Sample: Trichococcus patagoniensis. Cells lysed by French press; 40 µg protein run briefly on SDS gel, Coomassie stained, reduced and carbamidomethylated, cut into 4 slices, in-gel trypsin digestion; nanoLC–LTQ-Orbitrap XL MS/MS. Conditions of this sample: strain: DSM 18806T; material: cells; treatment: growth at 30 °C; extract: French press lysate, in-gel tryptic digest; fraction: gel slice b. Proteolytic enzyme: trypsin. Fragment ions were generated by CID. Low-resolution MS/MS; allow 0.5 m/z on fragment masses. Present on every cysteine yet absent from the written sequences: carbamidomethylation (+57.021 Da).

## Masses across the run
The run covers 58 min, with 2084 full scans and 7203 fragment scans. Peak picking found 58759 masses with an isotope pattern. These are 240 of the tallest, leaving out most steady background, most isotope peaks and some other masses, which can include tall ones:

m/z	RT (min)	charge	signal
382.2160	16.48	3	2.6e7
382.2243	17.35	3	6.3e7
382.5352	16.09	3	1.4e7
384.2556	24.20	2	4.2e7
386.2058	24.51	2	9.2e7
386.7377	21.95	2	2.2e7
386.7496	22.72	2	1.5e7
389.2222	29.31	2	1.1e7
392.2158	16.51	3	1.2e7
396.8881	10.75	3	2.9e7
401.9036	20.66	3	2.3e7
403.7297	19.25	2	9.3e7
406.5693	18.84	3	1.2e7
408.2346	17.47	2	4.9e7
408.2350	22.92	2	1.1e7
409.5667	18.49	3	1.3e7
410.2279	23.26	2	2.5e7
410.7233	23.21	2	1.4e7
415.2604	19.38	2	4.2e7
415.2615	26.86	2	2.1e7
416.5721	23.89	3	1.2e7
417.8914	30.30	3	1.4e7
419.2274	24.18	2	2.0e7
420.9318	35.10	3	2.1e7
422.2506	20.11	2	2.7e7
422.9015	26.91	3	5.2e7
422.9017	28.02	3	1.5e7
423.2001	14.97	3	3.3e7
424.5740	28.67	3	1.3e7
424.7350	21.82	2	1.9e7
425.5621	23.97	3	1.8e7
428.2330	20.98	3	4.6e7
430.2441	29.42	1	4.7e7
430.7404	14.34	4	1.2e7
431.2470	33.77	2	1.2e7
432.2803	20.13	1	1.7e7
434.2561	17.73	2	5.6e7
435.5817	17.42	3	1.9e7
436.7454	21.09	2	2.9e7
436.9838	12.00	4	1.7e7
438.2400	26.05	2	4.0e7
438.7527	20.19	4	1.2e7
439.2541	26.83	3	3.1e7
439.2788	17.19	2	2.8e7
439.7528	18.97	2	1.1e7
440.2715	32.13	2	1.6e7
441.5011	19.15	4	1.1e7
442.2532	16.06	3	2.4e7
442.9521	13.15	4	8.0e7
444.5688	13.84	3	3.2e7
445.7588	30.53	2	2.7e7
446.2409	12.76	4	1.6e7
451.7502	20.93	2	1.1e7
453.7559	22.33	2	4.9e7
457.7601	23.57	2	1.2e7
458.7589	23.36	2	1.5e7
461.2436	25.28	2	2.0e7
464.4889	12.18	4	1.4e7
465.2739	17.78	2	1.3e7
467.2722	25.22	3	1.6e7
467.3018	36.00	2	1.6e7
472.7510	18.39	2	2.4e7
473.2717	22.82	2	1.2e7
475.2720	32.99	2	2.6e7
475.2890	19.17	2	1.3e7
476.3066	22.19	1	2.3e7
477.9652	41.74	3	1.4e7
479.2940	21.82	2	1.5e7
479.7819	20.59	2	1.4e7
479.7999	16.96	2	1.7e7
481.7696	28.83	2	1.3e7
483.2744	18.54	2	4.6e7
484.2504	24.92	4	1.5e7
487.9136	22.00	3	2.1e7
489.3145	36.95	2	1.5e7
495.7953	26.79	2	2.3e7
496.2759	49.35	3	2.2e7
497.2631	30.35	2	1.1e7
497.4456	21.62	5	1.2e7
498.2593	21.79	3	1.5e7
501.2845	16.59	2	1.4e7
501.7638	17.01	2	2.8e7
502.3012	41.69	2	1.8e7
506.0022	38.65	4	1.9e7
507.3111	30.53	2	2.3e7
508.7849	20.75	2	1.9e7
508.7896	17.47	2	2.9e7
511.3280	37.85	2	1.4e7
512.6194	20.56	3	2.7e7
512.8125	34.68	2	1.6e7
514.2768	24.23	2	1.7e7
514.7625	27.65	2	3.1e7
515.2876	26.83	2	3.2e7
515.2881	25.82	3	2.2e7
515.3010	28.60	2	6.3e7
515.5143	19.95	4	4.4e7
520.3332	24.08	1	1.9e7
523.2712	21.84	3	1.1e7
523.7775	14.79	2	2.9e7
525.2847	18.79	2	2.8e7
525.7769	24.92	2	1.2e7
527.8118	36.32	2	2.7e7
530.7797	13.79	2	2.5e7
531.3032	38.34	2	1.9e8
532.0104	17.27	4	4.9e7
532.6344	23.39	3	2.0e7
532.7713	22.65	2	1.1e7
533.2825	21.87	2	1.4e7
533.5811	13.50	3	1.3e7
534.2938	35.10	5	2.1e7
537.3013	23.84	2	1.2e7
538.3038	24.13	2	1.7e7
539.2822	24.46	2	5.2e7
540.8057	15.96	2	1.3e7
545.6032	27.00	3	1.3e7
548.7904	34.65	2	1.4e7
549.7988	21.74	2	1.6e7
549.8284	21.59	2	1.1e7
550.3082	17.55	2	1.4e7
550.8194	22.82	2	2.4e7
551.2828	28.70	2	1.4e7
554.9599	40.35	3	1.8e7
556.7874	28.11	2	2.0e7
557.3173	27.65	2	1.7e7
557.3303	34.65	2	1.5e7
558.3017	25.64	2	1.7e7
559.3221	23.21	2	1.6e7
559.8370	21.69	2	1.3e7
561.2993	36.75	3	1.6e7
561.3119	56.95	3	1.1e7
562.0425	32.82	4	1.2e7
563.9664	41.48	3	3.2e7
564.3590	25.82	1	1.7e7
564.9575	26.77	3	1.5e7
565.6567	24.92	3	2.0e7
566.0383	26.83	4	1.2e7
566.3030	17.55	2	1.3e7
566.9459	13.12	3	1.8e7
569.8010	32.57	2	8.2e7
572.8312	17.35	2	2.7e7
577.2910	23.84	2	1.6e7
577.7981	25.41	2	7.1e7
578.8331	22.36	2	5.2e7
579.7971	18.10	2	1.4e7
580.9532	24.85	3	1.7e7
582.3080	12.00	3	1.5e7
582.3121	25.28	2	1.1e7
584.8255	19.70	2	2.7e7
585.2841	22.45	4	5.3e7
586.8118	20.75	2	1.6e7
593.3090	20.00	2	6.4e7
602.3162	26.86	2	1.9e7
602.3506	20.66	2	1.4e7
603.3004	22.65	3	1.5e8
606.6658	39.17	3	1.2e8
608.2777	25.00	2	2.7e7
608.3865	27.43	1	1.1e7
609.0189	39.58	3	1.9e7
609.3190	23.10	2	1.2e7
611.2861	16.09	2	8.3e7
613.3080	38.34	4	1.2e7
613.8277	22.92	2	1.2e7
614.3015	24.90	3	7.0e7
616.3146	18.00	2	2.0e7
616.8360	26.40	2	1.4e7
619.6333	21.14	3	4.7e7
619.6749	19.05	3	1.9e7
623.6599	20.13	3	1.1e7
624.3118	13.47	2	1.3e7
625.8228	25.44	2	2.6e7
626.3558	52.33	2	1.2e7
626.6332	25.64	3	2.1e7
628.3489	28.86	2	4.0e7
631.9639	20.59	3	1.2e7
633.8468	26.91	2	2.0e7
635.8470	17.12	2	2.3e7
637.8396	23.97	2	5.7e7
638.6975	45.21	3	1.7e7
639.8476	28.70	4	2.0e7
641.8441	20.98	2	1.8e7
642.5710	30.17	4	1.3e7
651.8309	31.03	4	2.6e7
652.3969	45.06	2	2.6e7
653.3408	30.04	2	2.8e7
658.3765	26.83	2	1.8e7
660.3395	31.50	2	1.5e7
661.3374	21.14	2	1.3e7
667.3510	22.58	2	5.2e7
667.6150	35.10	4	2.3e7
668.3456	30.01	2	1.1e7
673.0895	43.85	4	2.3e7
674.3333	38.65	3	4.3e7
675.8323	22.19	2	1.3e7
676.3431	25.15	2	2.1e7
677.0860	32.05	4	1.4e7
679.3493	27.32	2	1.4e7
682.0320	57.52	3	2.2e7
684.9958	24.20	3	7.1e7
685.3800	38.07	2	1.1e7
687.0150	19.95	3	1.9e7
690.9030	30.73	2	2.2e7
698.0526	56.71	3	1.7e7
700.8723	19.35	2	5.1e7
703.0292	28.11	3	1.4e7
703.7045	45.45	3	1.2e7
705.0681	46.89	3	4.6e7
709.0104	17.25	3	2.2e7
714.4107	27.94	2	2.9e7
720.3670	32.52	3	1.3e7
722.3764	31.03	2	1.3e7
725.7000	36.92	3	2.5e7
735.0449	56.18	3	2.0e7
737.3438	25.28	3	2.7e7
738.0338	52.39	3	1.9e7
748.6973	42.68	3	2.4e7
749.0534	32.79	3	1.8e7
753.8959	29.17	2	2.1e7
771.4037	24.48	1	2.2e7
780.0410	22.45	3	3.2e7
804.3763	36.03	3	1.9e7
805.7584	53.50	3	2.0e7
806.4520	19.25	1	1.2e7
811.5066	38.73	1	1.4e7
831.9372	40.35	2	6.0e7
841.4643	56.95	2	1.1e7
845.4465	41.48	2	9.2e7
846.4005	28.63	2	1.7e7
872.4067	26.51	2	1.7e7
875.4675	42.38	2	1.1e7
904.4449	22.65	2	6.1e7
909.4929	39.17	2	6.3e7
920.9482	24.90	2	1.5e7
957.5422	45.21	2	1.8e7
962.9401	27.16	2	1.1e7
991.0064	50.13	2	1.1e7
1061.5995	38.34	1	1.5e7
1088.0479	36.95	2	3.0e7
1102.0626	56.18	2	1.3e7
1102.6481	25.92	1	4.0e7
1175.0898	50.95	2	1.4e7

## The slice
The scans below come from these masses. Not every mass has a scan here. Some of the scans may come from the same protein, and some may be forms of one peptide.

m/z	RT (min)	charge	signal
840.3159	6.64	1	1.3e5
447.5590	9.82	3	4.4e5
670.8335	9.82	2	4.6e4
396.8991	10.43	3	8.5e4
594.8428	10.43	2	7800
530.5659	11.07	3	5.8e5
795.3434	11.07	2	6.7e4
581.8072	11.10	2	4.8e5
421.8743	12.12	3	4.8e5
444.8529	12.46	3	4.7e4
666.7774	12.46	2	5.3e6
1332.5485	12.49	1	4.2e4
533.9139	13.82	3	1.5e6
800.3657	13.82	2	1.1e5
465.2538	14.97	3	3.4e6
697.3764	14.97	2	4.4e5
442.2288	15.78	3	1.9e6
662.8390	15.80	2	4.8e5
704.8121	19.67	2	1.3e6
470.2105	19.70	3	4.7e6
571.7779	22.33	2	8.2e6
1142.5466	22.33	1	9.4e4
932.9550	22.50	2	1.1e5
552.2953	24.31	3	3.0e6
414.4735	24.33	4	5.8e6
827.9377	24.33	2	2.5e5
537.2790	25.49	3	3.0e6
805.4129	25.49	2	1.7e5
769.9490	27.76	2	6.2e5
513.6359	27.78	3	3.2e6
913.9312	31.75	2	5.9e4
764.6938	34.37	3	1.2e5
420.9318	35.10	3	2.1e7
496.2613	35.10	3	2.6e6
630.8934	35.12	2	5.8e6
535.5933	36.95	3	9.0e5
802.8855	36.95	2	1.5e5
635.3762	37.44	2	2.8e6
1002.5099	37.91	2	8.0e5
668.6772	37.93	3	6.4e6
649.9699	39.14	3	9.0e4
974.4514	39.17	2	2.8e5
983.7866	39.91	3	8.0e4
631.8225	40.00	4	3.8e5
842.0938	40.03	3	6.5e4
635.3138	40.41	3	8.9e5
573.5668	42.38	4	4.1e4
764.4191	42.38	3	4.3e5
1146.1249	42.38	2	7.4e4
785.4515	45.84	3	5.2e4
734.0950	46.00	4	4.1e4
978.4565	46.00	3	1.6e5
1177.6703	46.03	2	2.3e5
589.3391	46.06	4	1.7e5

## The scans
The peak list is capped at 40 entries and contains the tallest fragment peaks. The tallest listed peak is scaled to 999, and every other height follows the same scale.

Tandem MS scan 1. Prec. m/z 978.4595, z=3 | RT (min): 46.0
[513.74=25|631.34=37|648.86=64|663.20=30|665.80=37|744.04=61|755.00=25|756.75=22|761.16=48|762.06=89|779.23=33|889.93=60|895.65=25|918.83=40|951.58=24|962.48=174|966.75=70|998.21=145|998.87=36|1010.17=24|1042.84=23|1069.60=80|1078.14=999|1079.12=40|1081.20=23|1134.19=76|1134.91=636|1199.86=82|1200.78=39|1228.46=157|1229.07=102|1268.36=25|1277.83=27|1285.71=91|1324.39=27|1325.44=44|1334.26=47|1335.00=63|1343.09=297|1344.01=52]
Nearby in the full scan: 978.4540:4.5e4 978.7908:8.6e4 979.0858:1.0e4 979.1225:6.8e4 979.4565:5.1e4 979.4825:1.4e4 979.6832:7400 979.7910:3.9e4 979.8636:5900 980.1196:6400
Assignment: TFDNGMICASEQAAIVDSEIYDEVKK
Estimated probability: 90%
Ion assignments:
- y13++, 755.00
- y17++, 962.48
- y18++, 998.21
- y19++, 1078.14
- y20++, 1134.91
- y21++, 1199.86
- y22++, 1228.46
- y23++, 1285.71
- y24++, 1343.09
- b7, 779.23

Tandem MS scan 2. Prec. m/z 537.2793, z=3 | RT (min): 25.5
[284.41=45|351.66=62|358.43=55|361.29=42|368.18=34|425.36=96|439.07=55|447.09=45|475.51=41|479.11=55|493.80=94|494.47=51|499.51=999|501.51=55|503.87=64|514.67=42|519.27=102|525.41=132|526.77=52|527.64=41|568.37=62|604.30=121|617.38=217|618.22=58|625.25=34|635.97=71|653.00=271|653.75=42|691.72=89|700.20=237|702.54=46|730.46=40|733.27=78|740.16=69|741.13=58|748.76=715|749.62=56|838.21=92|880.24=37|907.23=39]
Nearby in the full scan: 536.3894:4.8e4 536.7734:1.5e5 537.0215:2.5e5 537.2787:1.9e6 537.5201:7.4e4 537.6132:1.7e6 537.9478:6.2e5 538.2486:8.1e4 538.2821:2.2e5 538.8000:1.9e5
Assignment: LPEKVYFEENSVR
Estimated probability: 99%
Ion assignments:
- y3, 361.29
- y5, 604.30
- y6, 733.27
- y10++, 635.97
- y11++, 700.20
- y12++, 748.76
- y12+++, 499.51
- b6, 730.46
- b8++, 503.87
- b9++, 568.37
- y12-H2O+++, 493.80
- y11-H2O++ or y11-NH3++, 691.72

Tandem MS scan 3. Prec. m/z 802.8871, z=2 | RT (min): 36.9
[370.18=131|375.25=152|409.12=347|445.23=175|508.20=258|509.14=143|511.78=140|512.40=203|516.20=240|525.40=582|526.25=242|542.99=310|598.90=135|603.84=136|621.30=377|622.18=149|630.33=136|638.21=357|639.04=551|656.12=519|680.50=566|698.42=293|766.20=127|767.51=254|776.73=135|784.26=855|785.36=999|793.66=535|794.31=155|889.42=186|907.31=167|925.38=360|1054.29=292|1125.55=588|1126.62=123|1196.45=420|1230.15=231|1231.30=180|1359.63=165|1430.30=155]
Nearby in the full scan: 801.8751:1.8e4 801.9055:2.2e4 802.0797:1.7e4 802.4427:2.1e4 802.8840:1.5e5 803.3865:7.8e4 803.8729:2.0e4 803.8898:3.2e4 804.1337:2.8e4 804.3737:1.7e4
Assignment: NMYAAENIWHSIR
Estimated probability: 99%
Ion assignments:
- y3, 375.25
- y4, 512.40
- y5, 698.42
- y7, 925.38
- y8, 1054.29
- y9, 1125.55
- y10, 1196.45
- y10++, 598.90
- y11, 1359.63
- y11++, 680.50
- b3, 409.12
- b8, 907.31
- b8-H2O, 889.42
- a7, 766.20
- prec-H2O++, 793.66
- y9 isotope, 1126.62

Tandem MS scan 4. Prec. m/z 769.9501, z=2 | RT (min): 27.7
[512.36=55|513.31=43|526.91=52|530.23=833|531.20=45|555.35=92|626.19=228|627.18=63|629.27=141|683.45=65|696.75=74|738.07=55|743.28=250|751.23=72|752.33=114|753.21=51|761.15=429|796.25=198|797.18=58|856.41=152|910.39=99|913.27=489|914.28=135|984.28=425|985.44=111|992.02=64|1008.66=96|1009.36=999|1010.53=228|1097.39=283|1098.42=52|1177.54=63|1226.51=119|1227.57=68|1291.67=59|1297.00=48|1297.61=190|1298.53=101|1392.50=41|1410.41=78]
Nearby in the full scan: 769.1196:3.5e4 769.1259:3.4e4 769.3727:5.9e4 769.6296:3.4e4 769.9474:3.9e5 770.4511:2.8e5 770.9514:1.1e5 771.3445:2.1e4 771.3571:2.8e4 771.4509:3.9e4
Assignment: KIAELAGLNVPANTK
Estimated probability: 99%
Ion assignments:
- y5, 530.23
- y6, 629.27
- y7, 743.28
- y8, 856.41
- y9, 913.27
- y10, 984.28
- y11, 1097.39
- y12, 1226.51
- y13, 1297.61
- b5, 555.35
- b6, 626.19
- b7, 683.45
- b8, 796.25
- b9, 910.39
- b10, 1009.36
- b12, 1177.54
- b13, 1291.67
- prec-H2O++, 761.15
- y5 isotope, 531.20
- b6 isotope, 627.18
- b8 isotope, 797.18
- y9 isotope, 914.28
- y10 isotope, 985.44
- b10 isotope, 1010.53
- y11 isotope, 1098.42
- y12 isotope, 1227.57
- y13 isotope, 1298.53

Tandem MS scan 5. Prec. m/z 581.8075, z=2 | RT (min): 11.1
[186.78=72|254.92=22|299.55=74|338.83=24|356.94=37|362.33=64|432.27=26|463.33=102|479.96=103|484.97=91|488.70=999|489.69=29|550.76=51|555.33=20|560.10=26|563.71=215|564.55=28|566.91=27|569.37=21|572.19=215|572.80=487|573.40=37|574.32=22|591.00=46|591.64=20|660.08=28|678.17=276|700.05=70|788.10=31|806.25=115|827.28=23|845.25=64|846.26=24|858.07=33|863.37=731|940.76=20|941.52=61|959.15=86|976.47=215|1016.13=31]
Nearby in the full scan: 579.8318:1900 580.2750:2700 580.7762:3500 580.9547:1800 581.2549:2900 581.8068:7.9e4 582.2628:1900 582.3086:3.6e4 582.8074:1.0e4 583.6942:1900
Assignment: SVIGQSQTGTGK
Estimated probability: 99%
Ion assignments:
- y5, 463.33
- y6, 591.00
- y7, 678.17
- y8, 806.25
- y9, 863.37
- y9++, 432.27
- y10, 976.47
- y10++, 488.70
- b4, 356.94
- b5, 484.97
- b6, 572.19
- b7, 700.05
- b9, 858.07
- b10, 959.15
- b11, 1016.13
- y7-H2O, 660.08
- y8-H2O, 788.10
- y9-H2O, 845.25
- prec-H2O++, 572.80

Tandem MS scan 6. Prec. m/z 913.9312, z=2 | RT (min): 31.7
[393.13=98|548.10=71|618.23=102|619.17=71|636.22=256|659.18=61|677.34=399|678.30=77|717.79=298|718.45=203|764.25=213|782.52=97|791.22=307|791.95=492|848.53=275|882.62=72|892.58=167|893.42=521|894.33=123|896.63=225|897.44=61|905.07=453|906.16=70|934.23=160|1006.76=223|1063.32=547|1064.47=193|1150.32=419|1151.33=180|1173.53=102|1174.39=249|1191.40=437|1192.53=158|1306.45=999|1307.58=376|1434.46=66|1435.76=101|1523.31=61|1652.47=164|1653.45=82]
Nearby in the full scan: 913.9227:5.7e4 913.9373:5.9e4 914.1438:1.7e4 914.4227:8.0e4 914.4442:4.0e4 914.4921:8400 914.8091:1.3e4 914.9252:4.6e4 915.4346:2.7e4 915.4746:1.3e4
Assignment: MNFKDQGITDEMLER
Estimated probability: 99%
Ion assignments:
- y4, 548.10
- y5, 677.34
- y7, 893.42
- y9, 1063.32
- y10, 1191.40
- y11, 1306.45
- y12, 1434.46
- y12++, 717.79
- y13++, 791.22
- y14++, 848.53
- b3, 393.13
- b5, 636.22
- b6, 764.25
- b8, 934.23
- b10, 1150.32
- b13, 1523.31
- b14, 1652.47
- y5-H2O, 659.18
- y10-H2O, 1173.53
- y10-NH3, 1174.39
- y13-H2O++, 782.52
- b5-H2O, 618.23
- prec-H2O++, 905.07
- y5 isotope, 678.30
- y7 isotope, 894.33
- y9 isotope, 1064.47
- b10 isotope, 1151.33
- y10 isotope, 1192.53
- y11 isotope, 1307.58
- b14 isotope, 1653.45

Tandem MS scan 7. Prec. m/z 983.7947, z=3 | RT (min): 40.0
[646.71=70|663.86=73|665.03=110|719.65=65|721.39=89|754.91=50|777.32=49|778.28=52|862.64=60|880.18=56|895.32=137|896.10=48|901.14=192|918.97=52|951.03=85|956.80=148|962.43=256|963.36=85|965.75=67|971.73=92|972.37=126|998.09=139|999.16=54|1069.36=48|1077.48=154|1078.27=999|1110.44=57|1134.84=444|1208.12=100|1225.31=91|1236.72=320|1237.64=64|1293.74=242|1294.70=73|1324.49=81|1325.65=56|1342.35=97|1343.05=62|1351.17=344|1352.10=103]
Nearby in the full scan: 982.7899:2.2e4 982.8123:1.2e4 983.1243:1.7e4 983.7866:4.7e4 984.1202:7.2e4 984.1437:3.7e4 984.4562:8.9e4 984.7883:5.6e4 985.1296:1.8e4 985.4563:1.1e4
Against scan 1, this peptide measures about 16.01 Da heavier. Recurring here: scan 1's y13++, y17++, y18++, y19++ and y20++. Shifted by that mass, divided by the ion's charge: scan 1's y21++ to 1208.12, y22++ to 1236.72, y23++ to 1293.74, y24++ to 1351.17.
Assignment: TFDNGM(ox)ICASEQAAIVDSEIYDEVKK
Estimated probability: 99%
Ion assignments:
- y9, 1110.44
- y11, 1324.49
- y13++, 754.91
- y16++, 918.97
- y17++, 962.43
- y18++, 998.09
- y19++, 1078.27
- y20++, 1134.84
- y21++, 1208.12
- y22++, 1236.72
- y23++, 1293.74
- y24++, 1351.17
- y24+++, 901.14
- b13++, 721.39
- b7-H2O, 777.32
- b7-NH3, 778.28
- b11-NH3 or y10, 1225.31
- y11 isotope, 1325.65

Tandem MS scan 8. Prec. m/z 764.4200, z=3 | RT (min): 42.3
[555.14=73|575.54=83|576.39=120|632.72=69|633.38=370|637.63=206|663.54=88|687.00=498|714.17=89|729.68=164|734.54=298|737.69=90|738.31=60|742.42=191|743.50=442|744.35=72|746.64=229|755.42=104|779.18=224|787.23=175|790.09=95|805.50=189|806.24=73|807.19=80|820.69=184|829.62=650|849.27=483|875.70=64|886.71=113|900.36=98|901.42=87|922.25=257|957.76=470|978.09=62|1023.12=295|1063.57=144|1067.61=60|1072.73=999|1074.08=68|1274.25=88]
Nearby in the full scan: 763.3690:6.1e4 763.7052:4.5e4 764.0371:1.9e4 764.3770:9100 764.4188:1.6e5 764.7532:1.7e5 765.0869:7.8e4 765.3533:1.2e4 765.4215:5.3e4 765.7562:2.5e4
Assignment: TAELINHPEVAVVLATGGAAMVK
Estimated probability: 99%
Ion assignments:
- y6, 576.39
- y7, 633.38
- y8, 734.54
- y9, 805.50

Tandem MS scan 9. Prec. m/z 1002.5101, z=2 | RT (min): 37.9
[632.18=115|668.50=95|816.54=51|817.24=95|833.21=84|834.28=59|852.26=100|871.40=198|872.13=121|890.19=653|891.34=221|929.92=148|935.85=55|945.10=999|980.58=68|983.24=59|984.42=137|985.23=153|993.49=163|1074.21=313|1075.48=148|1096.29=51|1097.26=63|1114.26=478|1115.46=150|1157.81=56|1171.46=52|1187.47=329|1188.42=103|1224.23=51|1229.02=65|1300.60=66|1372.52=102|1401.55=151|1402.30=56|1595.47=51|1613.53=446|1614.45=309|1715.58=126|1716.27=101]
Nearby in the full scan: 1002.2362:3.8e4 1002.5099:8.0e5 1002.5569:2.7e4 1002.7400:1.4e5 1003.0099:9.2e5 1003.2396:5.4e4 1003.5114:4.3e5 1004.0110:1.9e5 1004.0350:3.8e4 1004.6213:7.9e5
Assignment: DFKPDTIIAIGGGSPMDAAK
Estimated probability: 99%
Ion assignments:
- y6, 632.18
- y9, 833.21
- y10, 890.19
- y12, 1074.21
- y13, 1187.47
- y14, 1300.60
- y15, 1401.55
- y17, 1613.53
- y18++, 871.40
- y19++, 945.10
- b7, 817.24
- b10, 1114.26
- b11, 1171.46
- b14, 1372.52
- b17, 1715.58
- y10-H2O, 872.13
- y11-H2O, 985.23
- y19-H2O++, 935.85
- b9-H2O, 983.24
- b9-NH3, 984.42
- b10-H2O, 1096.29
- prec-H2O++, 993.49
- y10 isotope, 891.34
- y13 isotope, 1188.42
- y17 isotope, 1614.45

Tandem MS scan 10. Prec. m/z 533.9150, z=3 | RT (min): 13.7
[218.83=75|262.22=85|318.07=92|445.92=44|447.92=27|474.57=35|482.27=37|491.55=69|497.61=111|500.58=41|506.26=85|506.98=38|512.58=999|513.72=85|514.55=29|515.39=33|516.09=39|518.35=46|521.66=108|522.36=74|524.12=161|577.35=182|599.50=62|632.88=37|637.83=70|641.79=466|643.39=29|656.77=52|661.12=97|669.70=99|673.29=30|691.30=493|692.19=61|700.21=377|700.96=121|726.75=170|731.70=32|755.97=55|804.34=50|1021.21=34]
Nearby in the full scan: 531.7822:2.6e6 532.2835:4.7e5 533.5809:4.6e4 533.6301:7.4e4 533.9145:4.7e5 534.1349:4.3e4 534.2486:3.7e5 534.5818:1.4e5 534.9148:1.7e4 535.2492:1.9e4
Assignment: M(ox)AVEETGRGVYEDK
Estimated probability: 99%
Ion assignments:
- y2, 262.22
- y9++, 512.58
- y10++, 577.35
- y11++, 641.79
- y12++, 691.30
- y13++, 726.75
- b2, 218.83
- b3, 318.07
- b8++, 445.92
- b10++, 524.12
- b12++, 669.70
- y11-H2O++, 632.88
- b12-H2O++ or b12-NH3++, 661.12

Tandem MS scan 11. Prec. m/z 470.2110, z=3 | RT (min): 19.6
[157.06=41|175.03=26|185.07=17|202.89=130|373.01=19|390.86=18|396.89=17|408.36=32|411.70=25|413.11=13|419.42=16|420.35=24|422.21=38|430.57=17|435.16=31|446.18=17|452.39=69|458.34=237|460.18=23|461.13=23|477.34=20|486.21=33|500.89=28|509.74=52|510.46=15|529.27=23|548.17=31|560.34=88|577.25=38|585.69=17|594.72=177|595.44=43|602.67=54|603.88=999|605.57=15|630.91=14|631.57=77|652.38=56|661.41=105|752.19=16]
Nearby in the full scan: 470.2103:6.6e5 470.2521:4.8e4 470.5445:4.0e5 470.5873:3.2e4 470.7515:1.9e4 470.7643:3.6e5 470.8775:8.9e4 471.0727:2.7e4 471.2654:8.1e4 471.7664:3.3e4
Assignment: SDSTEHGFQLCK
Estimated probability: 99%
Ion assignments:
- y4, 548.17
- y8++, 509.74
- y9++, 560.34
- y10++, 603.88
- y11++, 661.41
- b2, 202.89
- y10-H2O++, 594.72
- a2, 175.03

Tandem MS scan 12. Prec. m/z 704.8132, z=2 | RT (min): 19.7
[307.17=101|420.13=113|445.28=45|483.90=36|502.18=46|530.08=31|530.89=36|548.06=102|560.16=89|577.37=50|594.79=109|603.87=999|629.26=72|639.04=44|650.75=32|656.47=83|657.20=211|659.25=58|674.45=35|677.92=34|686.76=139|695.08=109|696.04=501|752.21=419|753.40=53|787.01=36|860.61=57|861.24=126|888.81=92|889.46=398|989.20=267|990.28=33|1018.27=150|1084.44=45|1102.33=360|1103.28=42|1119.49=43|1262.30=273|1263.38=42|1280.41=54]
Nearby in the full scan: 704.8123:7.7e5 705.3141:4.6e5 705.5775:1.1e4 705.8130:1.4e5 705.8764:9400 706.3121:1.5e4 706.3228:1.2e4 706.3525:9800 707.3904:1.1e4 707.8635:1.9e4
Same neutral mass as scan 11, at another charge and at about the same time. The peaks in common include that scan's y4, y9++ and y10++.
Assignment: SDSTEHGFQLCK
Estimated probability: 99%
Ion assignments:
- y2, 307.17
- y3, 420.13
- y4, 548.06
- y5, 695.08
- y6, 752.21
- y7, 889.46
- y7++, 445.28
- y8, 1018.27
- y9, 1119.49
- y9++, 560.16
- y10++, 603.87
- b6, 657.20
- b8, 861.24
- b9, 989.20
- b10, 1102.33
- b11, 1262.30
- y4-H2O, 530.08
- y10-H2O++, 594.79
- b5-H2O, 502.18
- b6-H2O, 639.04
- b10-H2O, 1084.44
- prec-H2O++, 696.04
- y6 isotope, 753.40
- b9 isotope, 990.28
- b10 isotope, 1103.28
- b11 isotope, 1263.38

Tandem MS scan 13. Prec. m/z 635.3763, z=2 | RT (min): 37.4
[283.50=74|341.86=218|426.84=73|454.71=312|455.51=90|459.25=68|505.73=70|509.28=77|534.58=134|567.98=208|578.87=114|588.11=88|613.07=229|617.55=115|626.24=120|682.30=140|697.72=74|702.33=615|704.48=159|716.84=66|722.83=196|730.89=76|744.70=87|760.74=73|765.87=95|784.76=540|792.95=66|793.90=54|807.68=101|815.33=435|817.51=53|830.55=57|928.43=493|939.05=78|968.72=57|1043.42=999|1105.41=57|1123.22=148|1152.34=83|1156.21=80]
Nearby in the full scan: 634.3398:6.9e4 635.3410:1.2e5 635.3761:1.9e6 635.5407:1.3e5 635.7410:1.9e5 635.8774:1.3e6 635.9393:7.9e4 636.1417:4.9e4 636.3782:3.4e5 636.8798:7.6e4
Assignment: ILDLINEQALK
Estimated probability: 99%
Ion assignments:
- y4, 459.25
- y5, 588.11
- y6, 702.33
- y7, 815.33
- y8, 928.43
- y9, 1043.42
- y10++, 578.87
- b3, 341.86
- b5, 567.98
- b6, 682.30
- b10, 1123.22
- b10-H2O, 1105.41
- prec-H2O++, 626.24

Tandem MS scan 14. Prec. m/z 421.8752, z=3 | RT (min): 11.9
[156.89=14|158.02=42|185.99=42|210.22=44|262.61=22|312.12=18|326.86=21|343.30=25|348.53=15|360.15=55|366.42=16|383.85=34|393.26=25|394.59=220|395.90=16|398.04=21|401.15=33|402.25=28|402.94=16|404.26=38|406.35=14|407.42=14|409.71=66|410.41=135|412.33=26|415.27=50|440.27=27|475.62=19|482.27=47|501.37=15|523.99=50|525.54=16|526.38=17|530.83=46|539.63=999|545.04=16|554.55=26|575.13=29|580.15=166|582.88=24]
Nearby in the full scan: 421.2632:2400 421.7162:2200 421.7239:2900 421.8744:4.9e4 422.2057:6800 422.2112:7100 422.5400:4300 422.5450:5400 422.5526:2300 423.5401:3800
Assignment: NAPSQLEPDHR
Estimated probability: 99%
Ion assignments:
- y9++, 539.63
- b2, 185.99
- b8-H2O++, 410.41

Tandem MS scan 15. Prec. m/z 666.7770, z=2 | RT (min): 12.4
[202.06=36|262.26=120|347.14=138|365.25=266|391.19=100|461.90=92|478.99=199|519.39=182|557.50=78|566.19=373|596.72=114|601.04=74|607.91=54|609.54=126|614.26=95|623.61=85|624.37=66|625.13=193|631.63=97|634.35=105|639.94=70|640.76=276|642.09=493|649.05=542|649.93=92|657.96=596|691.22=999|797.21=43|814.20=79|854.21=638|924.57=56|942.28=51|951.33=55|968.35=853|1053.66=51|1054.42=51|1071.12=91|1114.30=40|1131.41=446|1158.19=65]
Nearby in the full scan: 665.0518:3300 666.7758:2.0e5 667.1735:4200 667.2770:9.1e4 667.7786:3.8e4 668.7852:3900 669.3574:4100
Assignment: NSYNYGDQESR
Estimated probability: 99%
Ion assignments:
- y2, 262.26
- y3, 391.19
- y4, 519.39
- y5, 634.35
- y6, 691.22
- y7, 854.21
- y8, 968.35
- y9, 1131.41
- y9++, 566.19
- y10++, 609.54
- b2, 202.06
- b3, 365.25
- b4, 478.99
- b5, 642.09
- b7, 814.20
- b8, 942.28
- b9, 1071.12
- b10, 1158.19
- y8-NH3, 951.33
- y9-NH3, 1114.30
- b3-H2O, 347.14
- b5-NH3, 625.13
- b7-NH3, 797.21
- a5, 614.26
- prec-H2O++, 657.96

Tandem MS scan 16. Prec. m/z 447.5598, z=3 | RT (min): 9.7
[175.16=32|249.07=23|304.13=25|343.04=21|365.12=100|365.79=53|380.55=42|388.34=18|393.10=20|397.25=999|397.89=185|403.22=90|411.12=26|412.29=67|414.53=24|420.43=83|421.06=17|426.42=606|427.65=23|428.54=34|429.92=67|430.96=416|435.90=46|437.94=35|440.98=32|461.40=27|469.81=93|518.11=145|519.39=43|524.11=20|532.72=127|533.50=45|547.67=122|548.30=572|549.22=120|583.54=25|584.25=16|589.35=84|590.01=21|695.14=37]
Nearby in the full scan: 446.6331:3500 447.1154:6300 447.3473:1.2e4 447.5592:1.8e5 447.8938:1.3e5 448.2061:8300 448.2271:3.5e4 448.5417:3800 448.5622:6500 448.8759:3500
Assignment: YLRDM(ox)KDVER
Estimated probability: 99%
Ion assignments:
- y1, 175.16
- y2, 304.13
- y3, 403.22
- y4, 518.11
- y6++, 397.25
- y8++, 532.72
- y9++, 589.35
- b4, 548.30
- b6++, 412.29
- b7++, 469.81
- b8++, 519.39
- a2, 249.07
- b4 isotope, 549.22

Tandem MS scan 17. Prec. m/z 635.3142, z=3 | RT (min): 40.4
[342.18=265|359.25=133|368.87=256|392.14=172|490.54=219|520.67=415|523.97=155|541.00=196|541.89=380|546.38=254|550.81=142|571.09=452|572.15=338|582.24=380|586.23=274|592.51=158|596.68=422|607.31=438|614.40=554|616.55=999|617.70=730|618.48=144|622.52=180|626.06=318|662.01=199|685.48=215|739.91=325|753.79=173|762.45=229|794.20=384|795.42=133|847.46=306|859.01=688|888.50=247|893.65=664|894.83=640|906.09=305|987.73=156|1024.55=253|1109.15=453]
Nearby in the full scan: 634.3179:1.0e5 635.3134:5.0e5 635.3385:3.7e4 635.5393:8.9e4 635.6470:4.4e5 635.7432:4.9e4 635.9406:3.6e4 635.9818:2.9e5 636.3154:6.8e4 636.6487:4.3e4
Assignment: unknown

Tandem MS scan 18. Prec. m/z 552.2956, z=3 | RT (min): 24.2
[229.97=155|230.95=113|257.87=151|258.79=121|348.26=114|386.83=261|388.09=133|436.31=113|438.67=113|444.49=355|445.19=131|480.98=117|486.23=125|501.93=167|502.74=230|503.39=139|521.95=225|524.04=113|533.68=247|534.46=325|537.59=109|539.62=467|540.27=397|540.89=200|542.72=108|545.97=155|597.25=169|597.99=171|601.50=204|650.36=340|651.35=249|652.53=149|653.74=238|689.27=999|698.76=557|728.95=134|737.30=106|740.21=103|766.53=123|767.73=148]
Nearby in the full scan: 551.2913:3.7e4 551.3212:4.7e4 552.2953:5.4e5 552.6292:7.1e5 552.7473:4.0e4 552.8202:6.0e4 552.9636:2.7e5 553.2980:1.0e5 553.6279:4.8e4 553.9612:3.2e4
Assignment: YNAIDPQKHALWAK
Estimated probability: 90%
Ion assignments:
- y9++, 539.62
- y10++, 597.25
- y11++, 653.74
- y12++, 689.27
- b9++, 534.46
- b4-NH3, 445.19

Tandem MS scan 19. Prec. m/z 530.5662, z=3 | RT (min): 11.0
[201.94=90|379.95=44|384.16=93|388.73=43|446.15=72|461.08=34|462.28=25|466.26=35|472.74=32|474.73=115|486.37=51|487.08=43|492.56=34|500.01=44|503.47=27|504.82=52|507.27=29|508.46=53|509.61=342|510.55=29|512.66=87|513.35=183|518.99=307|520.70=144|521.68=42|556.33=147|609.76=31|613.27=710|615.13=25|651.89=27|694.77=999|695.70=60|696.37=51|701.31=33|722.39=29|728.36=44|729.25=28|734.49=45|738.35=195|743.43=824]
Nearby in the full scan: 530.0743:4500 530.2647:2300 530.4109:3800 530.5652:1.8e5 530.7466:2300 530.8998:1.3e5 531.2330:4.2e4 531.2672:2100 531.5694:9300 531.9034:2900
Against scan 15, this peptide measures about 257.14 Da heavier. The peaks in common include scan 15's b2. Shifted by that mass, divided by the ion's charge: scan 15's y2 to 518.99 (y4 here), y9++ to 694.77 (y11++ here), y10++ to 738.35 (y12++ here).
Assignment: NSYNYGDQESREK
Estimated probability: 99%
Ion assignments:
- y4, 518.99
- y6++, 388.73
- y8++, 474.73
- y9++, 556.33
- y10++, 613.27
- y11++, 694.77
- y12++, 738.35
- b2, 201.94
- b12++, 722.39

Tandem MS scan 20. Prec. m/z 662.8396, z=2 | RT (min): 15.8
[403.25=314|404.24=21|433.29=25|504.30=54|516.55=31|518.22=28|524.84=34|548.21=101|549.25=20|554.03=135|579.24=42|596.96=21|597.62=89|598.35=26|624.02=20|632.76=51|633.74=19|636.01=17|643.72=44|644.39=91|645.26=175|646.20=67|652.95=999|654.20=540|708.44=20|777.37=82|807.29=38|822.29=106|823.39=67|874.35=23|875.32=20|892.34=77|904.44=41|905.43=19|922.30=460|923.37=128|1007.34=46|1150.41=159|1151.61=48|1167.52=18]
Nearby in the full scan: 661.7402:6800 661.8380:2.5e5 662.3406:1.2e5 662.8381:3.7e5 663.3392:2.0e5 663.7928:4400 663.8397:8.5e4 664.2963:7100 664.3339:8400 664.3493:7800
Against scan 16, the neutral mass is about 15.99 Da lighter. The peaks in common include scan 16's b4, y3 and y4. Moved by the same mass, divided by the ion's charge: scan 16's y8++ to 524.84.
Assignment: YLRDMKDVER
Estimated probability: 99%
Ion assignments:
- y3, 403.25
- y4, 518.22
- y6, 777.37
- y7, 892.34
- y8++, 524.84
- b3, 433.29
- b4, 548.21
- b6, 807.29
- b7, 922.30
- b9, 1150.41
- y7-H2O, 874.35
- b7-H2O, 904.44
- prec-H2O++, 654.20
- y3 isotope, 404.24
- b4 isotope, 549.25
- b7 isotope, 923.37

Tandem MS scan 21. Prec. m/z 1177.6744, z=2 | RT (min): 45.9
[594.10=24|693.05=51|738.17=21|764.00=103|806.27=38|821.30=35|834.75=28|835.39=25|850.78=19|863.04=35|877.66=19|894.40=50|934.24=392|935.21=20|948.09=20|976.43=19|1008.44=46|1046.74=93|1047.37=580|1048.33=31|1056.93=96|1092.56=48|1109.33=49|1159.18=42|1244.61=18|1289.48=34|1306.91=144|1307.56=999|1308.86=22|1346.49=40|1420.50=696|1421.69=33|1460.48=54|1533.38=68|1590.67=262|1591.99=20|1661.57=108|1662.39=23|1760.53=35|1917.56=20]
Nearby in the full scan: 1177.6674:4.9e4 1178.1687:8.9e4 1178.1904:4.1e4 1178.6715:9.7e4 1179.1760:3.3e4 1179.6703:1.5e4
Assignment: VAAPVGVVAGIIPTTNPTSTTIFK
Estimated probability: 99%
Ion assignments:
- y8, 894.40
- y10, 1109.33
- y12, 1307.56
- y13, 1420.50
- y14, 1533.38
- y15, 1590.67
- y16, 1661.57
- y17, 1760.53
- y21++, 1056.93
- y22++, 1092.56
- b7, 594.10
- b8, 693.05
- b9, 764.00
- b10, 821.30
- b11, 934.24
- b12, 1047.37
- b15, 1346.49
- b16, 1460.48
- y12-H2O, 1289.48
- b11 isotope, 935.21
- b12 isotope, 1048.33
- y13 isotope, 1421.69
- y16 isotope, 1662.39

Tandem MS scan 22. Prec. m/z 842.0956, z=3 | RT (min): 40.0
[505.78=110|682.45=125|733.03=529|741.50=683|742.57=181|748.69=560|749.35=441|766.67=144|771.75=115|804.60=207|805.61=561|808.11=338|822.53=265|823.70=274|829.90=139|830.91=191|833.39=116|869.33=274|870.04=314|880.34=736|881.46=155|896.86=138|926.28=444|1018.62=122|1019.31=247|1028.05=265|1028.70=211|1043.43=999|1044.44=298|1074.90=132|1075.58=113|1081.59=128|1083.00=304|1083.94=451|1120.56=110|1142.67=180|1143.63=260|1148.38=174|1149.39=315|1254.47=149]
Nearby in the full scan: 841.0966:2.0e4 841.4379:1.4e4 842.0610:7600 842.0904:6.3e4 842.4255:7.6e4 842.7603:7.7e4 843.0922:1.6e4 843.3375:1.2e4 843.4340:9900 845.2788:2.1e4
Assignment: NNMQWIKLPEKVYFEENSVR
Estimated probability: 99%
Ion assignments:
- y7, 880.34
- y8, 1043.43
- y9, 1142.67
- y12++, 748.69
- y13++, 805.61
- y14++, 869.33
- y15++, 926.28
- y16++, 1019.31
- y18++, 1148.38
- b10, 1254.47
- b12++, 741.50
- b14++, 896.86
- y17++ or b17++, 1083.00
- y7 isotope, 881.46
- y8 isotope, 1044.44

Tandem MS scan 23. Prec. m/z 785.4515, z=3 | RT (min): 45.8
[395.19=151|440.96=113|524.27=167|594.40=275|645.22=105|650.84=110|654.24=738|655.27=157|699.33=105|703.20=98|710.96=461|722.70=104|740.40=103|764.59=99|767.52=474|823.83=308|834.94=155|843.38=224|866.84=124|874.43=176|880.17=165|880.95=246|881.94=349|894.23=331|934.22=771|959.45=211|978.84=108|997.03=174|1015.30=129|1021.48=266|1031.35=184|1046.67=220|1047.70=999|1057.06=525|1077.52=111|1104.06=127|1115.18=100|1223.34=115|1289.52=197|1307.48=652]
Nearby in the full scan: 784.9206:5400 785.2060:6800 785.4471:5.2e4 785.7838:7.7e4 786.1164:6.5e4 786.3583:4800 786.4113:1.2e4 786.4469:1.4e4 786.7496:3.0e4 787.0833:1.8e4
Same neutral mass as scan 21, in a different charge state and at about the same time. Recurring here: that scan's b11, y8, y12 and y21++.
Assignment: VAAPVGVVAGIIPTTNPTSTTIFK
Estimated probability: 90%
Ion assignments:
- y8, 894.23
- y12, 1307.48
- y12++, 654.24
- y13++, 710.96
- y14++, 767.52
- y17++, 880.95
- y19++, 959.45
- y21++, 1057.06
- b11, 934.22
- b12++, 524.27
- b22++, 1031.35
- y12-H2O, 1289.52
- y12-H2O++, 645.22

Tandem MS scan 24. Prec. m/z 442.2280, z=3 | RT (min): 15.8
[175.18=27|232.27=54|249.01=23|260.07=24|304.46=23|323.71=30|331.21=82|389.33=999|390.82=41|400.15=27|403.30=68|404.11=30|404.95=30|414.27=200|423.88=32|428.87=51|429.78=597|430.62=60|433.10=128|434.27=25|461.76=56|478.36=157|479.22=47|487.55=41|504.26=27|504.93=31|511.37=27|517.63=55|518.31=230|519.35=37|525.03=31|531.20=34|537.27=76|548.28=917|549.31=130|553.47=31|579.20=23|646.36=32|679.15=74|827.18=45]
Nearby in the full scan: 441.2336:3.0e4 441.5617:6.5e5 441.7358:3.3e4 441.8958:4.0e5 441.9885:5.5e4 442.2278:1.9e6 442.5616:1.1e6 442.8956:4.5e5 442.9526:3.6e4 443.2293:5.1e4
Same neutral mass as scan 20, at another charge and at about the same time. Recurring here: scan 20's b3, b4, y3, y4 and y8++.
Assignment: YLRDMKDVER
Estimated probability: 99%
Ion assignments:
- y1, 175.18
- y3, 403.30
- y4, 518.31
- y5, 646.36
- y5++, 323.71
- y6++, 389.33
- y8++, 525.03
- b3, 433.10
- b4, 548.28
- b7++, 461.76
- b8++, 511.37
- b5-H2O++, 331.21
- b3 isotope, 434.27
- y4 isotope, 519.35
- b4 isotope, 549.31

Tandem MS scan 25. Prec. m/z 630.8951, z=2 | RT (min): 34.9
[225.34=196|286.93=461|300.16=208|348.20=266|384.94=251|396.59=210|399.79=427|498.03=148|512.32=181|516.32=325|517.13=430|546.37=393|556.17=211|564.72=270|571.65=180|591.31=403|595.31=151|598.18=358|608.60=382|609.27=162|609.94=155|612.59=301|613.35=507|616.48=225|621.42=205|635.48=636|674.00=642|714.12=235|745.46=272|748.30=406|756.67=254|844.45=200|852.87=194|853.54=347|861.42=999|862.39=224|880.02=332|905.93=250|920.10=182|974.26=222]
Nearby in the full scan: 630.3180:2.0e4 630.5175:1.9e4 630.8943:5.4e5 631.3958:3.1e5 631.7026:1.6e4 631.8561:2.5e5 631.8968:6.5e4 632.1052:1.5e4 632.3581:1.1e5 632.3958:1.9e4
Assignment: TNAILLPHIIR
Estimated probability: 90%
Ion assignments:
- y5, 635.48
- y6, 748.30
- y7, 861.42
- y8, 974.26
- b3, 286.93
- y7-NH3, 844.45
- b6-NH3, 609.27
- y7 isotope, 862.39

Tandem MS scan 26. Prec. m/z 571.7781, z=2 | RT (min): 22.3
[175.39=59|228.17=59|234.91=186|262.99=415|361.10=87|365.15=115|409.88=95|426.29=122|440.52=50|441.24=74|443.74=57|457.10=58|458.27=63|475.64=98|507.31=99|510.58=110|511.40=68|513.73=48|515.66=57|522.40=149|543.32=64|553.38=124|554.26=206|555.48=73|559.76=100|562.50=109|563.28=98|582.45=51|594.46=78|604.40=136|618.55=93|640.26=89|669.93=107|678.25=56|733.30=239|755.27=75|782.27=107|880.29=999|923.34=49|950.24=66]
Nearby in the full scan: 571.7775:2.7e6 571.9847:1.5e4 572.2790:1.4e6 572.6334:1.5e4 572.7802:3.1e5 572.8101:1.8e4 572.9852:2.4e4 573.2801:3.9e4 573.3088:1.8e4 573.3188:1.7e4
Relative to scan 2, the neutral mass is about 467.27 Da lighter. Shared peaks include that scan's y3, y5 and y6. Shifted by that mass: scan 2's b6 to 262.99 (b2 here).
Assignment: VYFEENSVR
Estimated probability: 99%
Ion assignments:
- y3, 361.10
- y5, 604.40
- y6, 733.30
- y7, 880.29
- y8++, 522.40
- b2, 262.99
- b3, 409.88
- b6, 782.27
- y4-H2O, 457.10
- y4-NH3, 458.27
- b8-H2O, 950.24
- a2, 234.91
- a5, 640.26
- prec-H2O++, 562.50

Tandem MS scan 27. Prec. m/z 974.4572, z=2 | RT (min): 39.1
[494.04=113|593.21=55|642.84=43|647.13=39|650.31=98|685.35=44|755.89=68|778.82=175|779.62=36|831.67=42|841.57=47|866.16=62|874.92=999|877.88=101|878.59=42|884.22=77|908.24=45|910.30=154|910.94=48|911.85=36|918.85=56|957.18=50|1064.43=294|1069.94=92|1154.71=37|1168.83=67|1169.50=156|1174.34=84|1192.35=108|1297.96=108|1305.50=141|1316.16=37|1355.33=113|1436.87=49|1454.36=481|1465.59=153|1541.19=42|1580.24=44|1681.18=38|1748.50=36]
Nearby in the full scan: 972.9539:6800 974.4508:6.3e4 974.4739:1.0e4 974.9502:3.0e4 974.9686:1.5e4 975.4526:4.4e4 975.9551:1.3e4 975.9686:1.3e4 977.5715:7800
Assignment: AGAPADCIQWVEGVSMEK
Estimated probability: 99%
Ion assignments:
- y4, 494.04
- y5, 593.21
- y6, 650.31
- y9, 1064.43
- y10, 1192.35
- y11, 1305.50
- y12, 1465.59
- y15, 1748.50
- y15++, 874.92
- y16++, 910.30
- b9, 884.22
- b11, 1169.50
- b13, 1355.33
- b14, 1454.36
- y10-H2O, 1174.34
- b9-H2O, 866.16

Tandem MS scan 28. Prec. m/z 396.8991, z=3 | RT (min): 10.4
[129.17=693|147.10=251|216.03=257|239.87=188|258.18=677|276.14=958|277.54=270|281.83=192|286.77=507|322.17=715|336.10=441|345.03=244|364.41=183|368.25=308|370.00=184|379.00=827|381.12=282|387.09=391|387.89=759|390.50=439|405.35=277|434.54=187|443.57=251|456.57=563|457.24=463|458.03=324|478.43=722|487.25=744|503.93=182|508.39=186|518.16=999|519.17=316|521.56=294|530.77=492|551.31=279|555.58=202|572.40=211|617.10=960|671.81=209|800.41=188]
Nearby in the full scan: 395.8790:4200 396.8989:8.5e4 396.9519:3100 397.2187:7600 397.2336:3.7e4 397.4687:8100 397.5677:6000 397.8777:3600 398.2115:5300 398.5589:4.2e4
Assignment: SKEKVVLEEK
Estimated probability: 99%
Ion assignments:
- y1, 147.10
- y2, 276.14
- y3, 405.35
- y4, 518.16
- y5, 617.10
- y8++, 487.25
- y9++, 551.31
- b2, 216.03
- b3, 345.03
- b5, 572.40
- b5++, 286.77
- b6++, 336.10
- b8++, 457.24
- b9++, 521.56
- b5-H2O++, 277.54
- y4 isotope, 519.17

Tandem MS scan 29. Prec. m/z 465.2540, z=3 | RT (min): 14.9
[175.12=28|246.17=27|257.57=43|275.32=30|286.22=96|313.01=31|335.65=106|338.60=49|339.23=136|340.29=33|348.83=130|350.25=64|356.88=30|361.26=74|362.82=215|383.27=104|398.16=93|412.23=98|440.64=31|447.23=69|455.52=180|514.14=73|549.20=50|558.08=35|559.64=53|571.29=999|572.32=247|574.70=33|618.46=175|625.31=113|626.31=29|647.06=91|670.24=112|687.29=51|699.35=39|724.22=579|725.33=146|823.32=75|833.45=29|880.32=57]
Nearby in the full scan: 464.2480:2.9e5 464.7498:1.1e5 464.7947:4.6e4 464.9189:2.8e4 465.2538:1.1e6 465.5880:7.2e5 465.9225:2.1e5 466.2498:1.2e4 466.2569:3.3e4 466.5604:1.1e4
Assignment: TGVRPNVVGMHAR
Estimated probability: 99%
Ion assignments:
- y1, 175.12
- y2, 246.17
- y3, 383.27
- y4, 514.14
- y5, 571.29
- y5++, 286.22
- y6, 670.24
- y6++, 335.65
- y11++, 618.46
- y12++, 647.06
- b6, 625.31
- b6++, 313.01
- b7, 724.22
- b7++, 362.82
- b8, 823.32
- b8++, 412.23
- b9, 880.32
- b9++, 440.64
- b11++, 574.70
- y5 isotope, 572.32
- b6 isotope, 626.31
- b7 isotope, 725.33

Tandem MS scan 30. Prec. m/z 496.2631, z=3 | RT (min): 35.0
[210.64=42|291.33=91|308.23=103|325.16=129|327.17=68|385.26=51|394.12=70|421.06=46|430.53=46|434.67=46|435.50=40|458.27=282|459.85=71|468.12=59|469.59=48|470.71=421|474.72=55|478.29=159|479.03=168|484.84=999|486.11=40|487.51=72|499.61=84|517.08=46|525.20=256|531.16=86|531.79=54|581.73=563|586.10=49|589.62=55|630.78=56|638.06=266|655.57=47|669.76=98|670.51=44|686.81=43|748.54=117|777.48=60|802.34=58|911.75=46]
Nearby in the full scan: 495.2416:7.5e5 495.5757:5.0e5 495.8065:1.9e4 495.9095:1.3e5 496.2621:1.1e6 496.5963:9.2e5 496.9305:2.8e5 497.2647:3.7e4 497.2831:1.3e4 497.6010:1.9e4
Assignment: NPIIFSFHPSAEK
Estimated probability: 99%
Ion assignments:
- y5, 531.16
- y9++, 525.20
- y10++, 581.73
- y12++, 686.81
- y12+++, 458.27
- b3, 325.16
- b8++, 479.03
- b3-NH3, 308.23

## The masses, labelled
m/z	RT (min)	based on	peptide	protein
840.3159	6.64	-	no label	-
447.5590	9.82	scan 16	YLRDM(ox)KDVER	Aldehyde-alcohol dehydrogenase (A0A2T5I843)
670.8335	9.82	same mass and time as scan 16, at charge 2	YLRDM(ox)KDVER	Aldehyde-alcohol dehydrogenase (A0A2T5I843)
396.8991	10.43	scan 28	SKEKVVLEEK	Aldehyde-alcohol dehydrogenase (A0A2T5I843)
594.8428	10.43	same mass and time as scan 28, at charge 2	SKEKVVLEEK	Aldehyde-alcohol dehydrogenase (A0A2T5I843)
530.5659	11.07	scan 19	NSYNYGDQESREK	Aldehyde-alcohol dehydrogenase (A0A2T5I843)
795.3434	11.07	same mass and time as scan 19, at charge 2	NSYNYGDQESREK	Aldehyde-alcohol dehydrogenase (A0A2T5I843)
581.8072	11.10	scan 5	SVIGQSQTGTGK	cshB
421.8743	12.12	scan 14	NAPSQLEPDHR	cshB
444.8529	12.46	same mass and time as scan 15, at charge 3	NSYNYGDQESR	Aldehyde-alcohol dehydrogenase (A0A2T5I843)
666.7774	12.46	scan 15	NSYNYGDQESR	Aldehyde-alcohol dehydrogenase (A0A2T5I843)
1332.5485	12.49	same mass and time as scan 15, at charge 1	NSYNYGDQESR	Aldehyde-alcohol dehydrogenase (A0A2T5I843)
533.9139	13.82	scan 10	M(ox)AVEETGRGVYEDK	Aldehyde-alcohol dehydrogenase (A0A2T5I843)
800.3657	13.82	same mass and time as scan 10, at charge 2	M(ox)AVEETGRGVYEDK	Aldehyde-alcohol dehydrogenase (A0A2T5I843)
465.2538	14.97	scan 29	TGVRPNVVGMHAR	Aldehyde-alcohol dehydrogenase (A0A2T5I843)
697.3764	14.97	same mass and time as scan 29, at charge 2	TGVRPNVVGMHAR	Aldehyde-alcohol dehydrogenase (A0A2T5I843)
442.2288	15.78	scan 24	YLRDMKDVER	Aldehyde-alcohol dehydrogenase (A0A2T5I843)
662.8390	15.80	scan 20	YLRDMKDVER	Aldehyde-alcohol dehydrogenase (A0A2T5I843)
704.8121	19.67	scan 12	SDSTEHGFQLCK	Aldehyde-alcohol dehydrogenase (A0A2T5I843)
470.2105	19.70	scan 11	SDSTEHGFQLCK	Aldehyde-alcohol dehydrogenase (A0A2T5I843)
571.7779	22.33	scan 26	VYFEENSVR	Aldehyde-alcohol dehydrogenase (A0A2T5I843)
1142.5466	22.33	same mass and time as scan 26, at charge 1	VYFEENSVR	Aldehyde-alcohol dehydrogenase (A0A2T5I843)
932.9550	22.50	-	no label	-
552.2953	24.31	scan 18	YNAIDPQKHALWAK	Aldehyde-alcohol dehydrogenase (A0A2T5I843)
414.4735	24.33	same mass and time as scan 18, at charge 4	YNAIDPQKHALWAK	Aldehyde-alcohol dehydrogenase (A0A2T5I843)
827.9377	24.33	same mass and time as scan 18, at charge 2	YNAIDPQKHALWAK	Aldehyde-alcohol dehydrogenase (A0A2T5I843)
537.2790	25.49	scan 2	LPEKVYFEENSVR	Aldehyde-alcohol dehydrogenase (A0A2T5I843)
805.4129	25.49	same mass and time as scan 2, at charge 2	LPEKVYFEENSVR	Aldehyde-alcohol dehydrogenase (A0A2T5I843)
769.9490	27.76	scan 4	KIAELAGLNVPANTK	Aldehyde-alcohol dehydrogenase (A0A2T5I843)
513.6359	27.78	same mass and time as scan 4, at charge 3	KIAELAGLNVPANTK	Aldehyde-alcohol dehydrogenase (A0A2T5I843)
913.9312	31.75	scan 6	MNFKDQGITDEMLER	Aldehyde-alcohol dehydrogenase (A0A2T5I843)
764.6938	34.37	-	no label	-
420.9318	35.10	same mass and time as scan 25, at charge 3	TNAILLPHIIR	Aldehyde-alcohol dehydrogenase (A0A2T5I843)
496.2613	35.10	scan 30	NPIIFSFHPSAEK	Aldehyde-alcohol dehydrogenase (A0A2T5I843)
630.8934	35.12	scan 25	TNAILLPHIIR	Aldehyde-alcohol dehydrogenase (A0A2T5I843)
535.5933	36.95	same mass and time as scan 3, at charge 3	NMYAAENIWHSIR	Aldehyde-alcohol dehydrogenase (A0A2T5I843)
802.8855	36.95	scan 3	NMYAAENIWHSIR	Aldehyde-alcohol dehydrogenase (A0A2T5I843)
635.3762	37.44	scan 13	ILDLINEQALK	cshB
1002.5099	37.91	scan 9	DFKPDTIIAIGGGSPMDAAK	Aldehyde-alcohol dehydrogenase (A0A2T5I843)
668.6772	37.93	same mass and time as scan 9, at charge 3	DFKPDTIIAIGGGSPMDAAK	Aldehyde-alcohol dehydrogenase (A0A2T5I843)
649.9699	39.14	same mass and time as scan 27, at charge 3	AGAPADCIQWVEGVSMEK	Aldehyde-alcohol dehydrogenase (A0A2T5I843)
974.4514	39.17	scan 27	AGAPADCIQWVEGVSMEK	Aldehyde-alcohol dehydrogenase (A0A2T5I843)
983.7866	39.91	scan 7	TFDNGM(ox)ICASEQAAIVDSEIYDEVKK	Aldehyde-alcohol dehydrogenase (A0A2T5I843)
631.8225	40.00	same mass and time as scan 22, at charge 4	NNMQWIKLPEKVYFEENSVR	Aldehyde-alcohol dehydrogenase (A0A2T5I843)
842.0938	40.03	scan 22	NNMQWIKLPEKVYFEENSVR	Aldehyde-alcohol dehydrogenase (A0A2T5I843)
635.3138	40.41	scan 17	no label	-
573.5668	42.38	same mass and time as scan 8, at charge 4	TAELINHPEVAVVLATGGAAMVK	Aldehyde-alcohol dehydrogenase (A0A2T5I843)
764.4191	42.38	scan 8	TAELINHPEVAVVLATGGAAMVK	Aldehyde-alcohol dehydrogenase (A0A2T5I843)
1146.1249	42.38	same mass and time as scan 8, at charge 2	TAELINHPEVAVVLATGGAAMVK	Aldehyde-alcohol dehydrogenase (A0A2T5I843)
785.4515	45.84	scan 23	VAAPVGVVAGIIPTTNPTSTTIFK	Aldehyde-alcohol dehydrogenase (A0A2T5I843)
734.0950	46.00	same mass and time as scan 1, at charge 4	TFDNGMICASEQAAIVDSEIYDEVKK	Aldehyde-alcohol dehydrogenase (A0A2T5I843)
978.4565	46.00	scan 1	TFDNGMICASEQAAIVDSEIYDEVKK	Aldehyde-alcohol dehydrogenase (A0A2T5I843)
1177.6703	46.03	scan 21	VAAPVGVVAGIIPTTNPTSTTIFK	Aldehyde-alcohol dehydrogenase (A0A2T5I843)
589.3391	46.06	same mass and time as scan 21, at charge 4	VAAPVGVVAGIIPTTNPTSTTIFK	Aldehyde-alcohol dehydrogenase (A0A2T5I843)

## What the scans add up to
- Scans 1, 2, 3, 4, 6, 7, 8, 9, 10, 11, 12, 15, 16, 18, 19, 20, 21, 22, 23, 24, 25, 26, 27, 28, 29 and 30: 21 peptides of Aldehyde-alcohol dehydrogenase (C8U37_1337, A0A2T5I843). These scans cover residues 2-11, 64-77, 81-93, 112-135, 144-156, 172-212, 251-276, 304-331, 360-371, 459-488, 543-562, 696-708, 746-770 and 816-830 of its 867 residues.
- Scans 5, 13 and 14: 3 peptides of DEAD-box ATP-dependent RNA helicase CshB (cshB, A0A2T5ILC8). These scans cover residues 40-51, 133-143 and 387-397 of its 438 residues.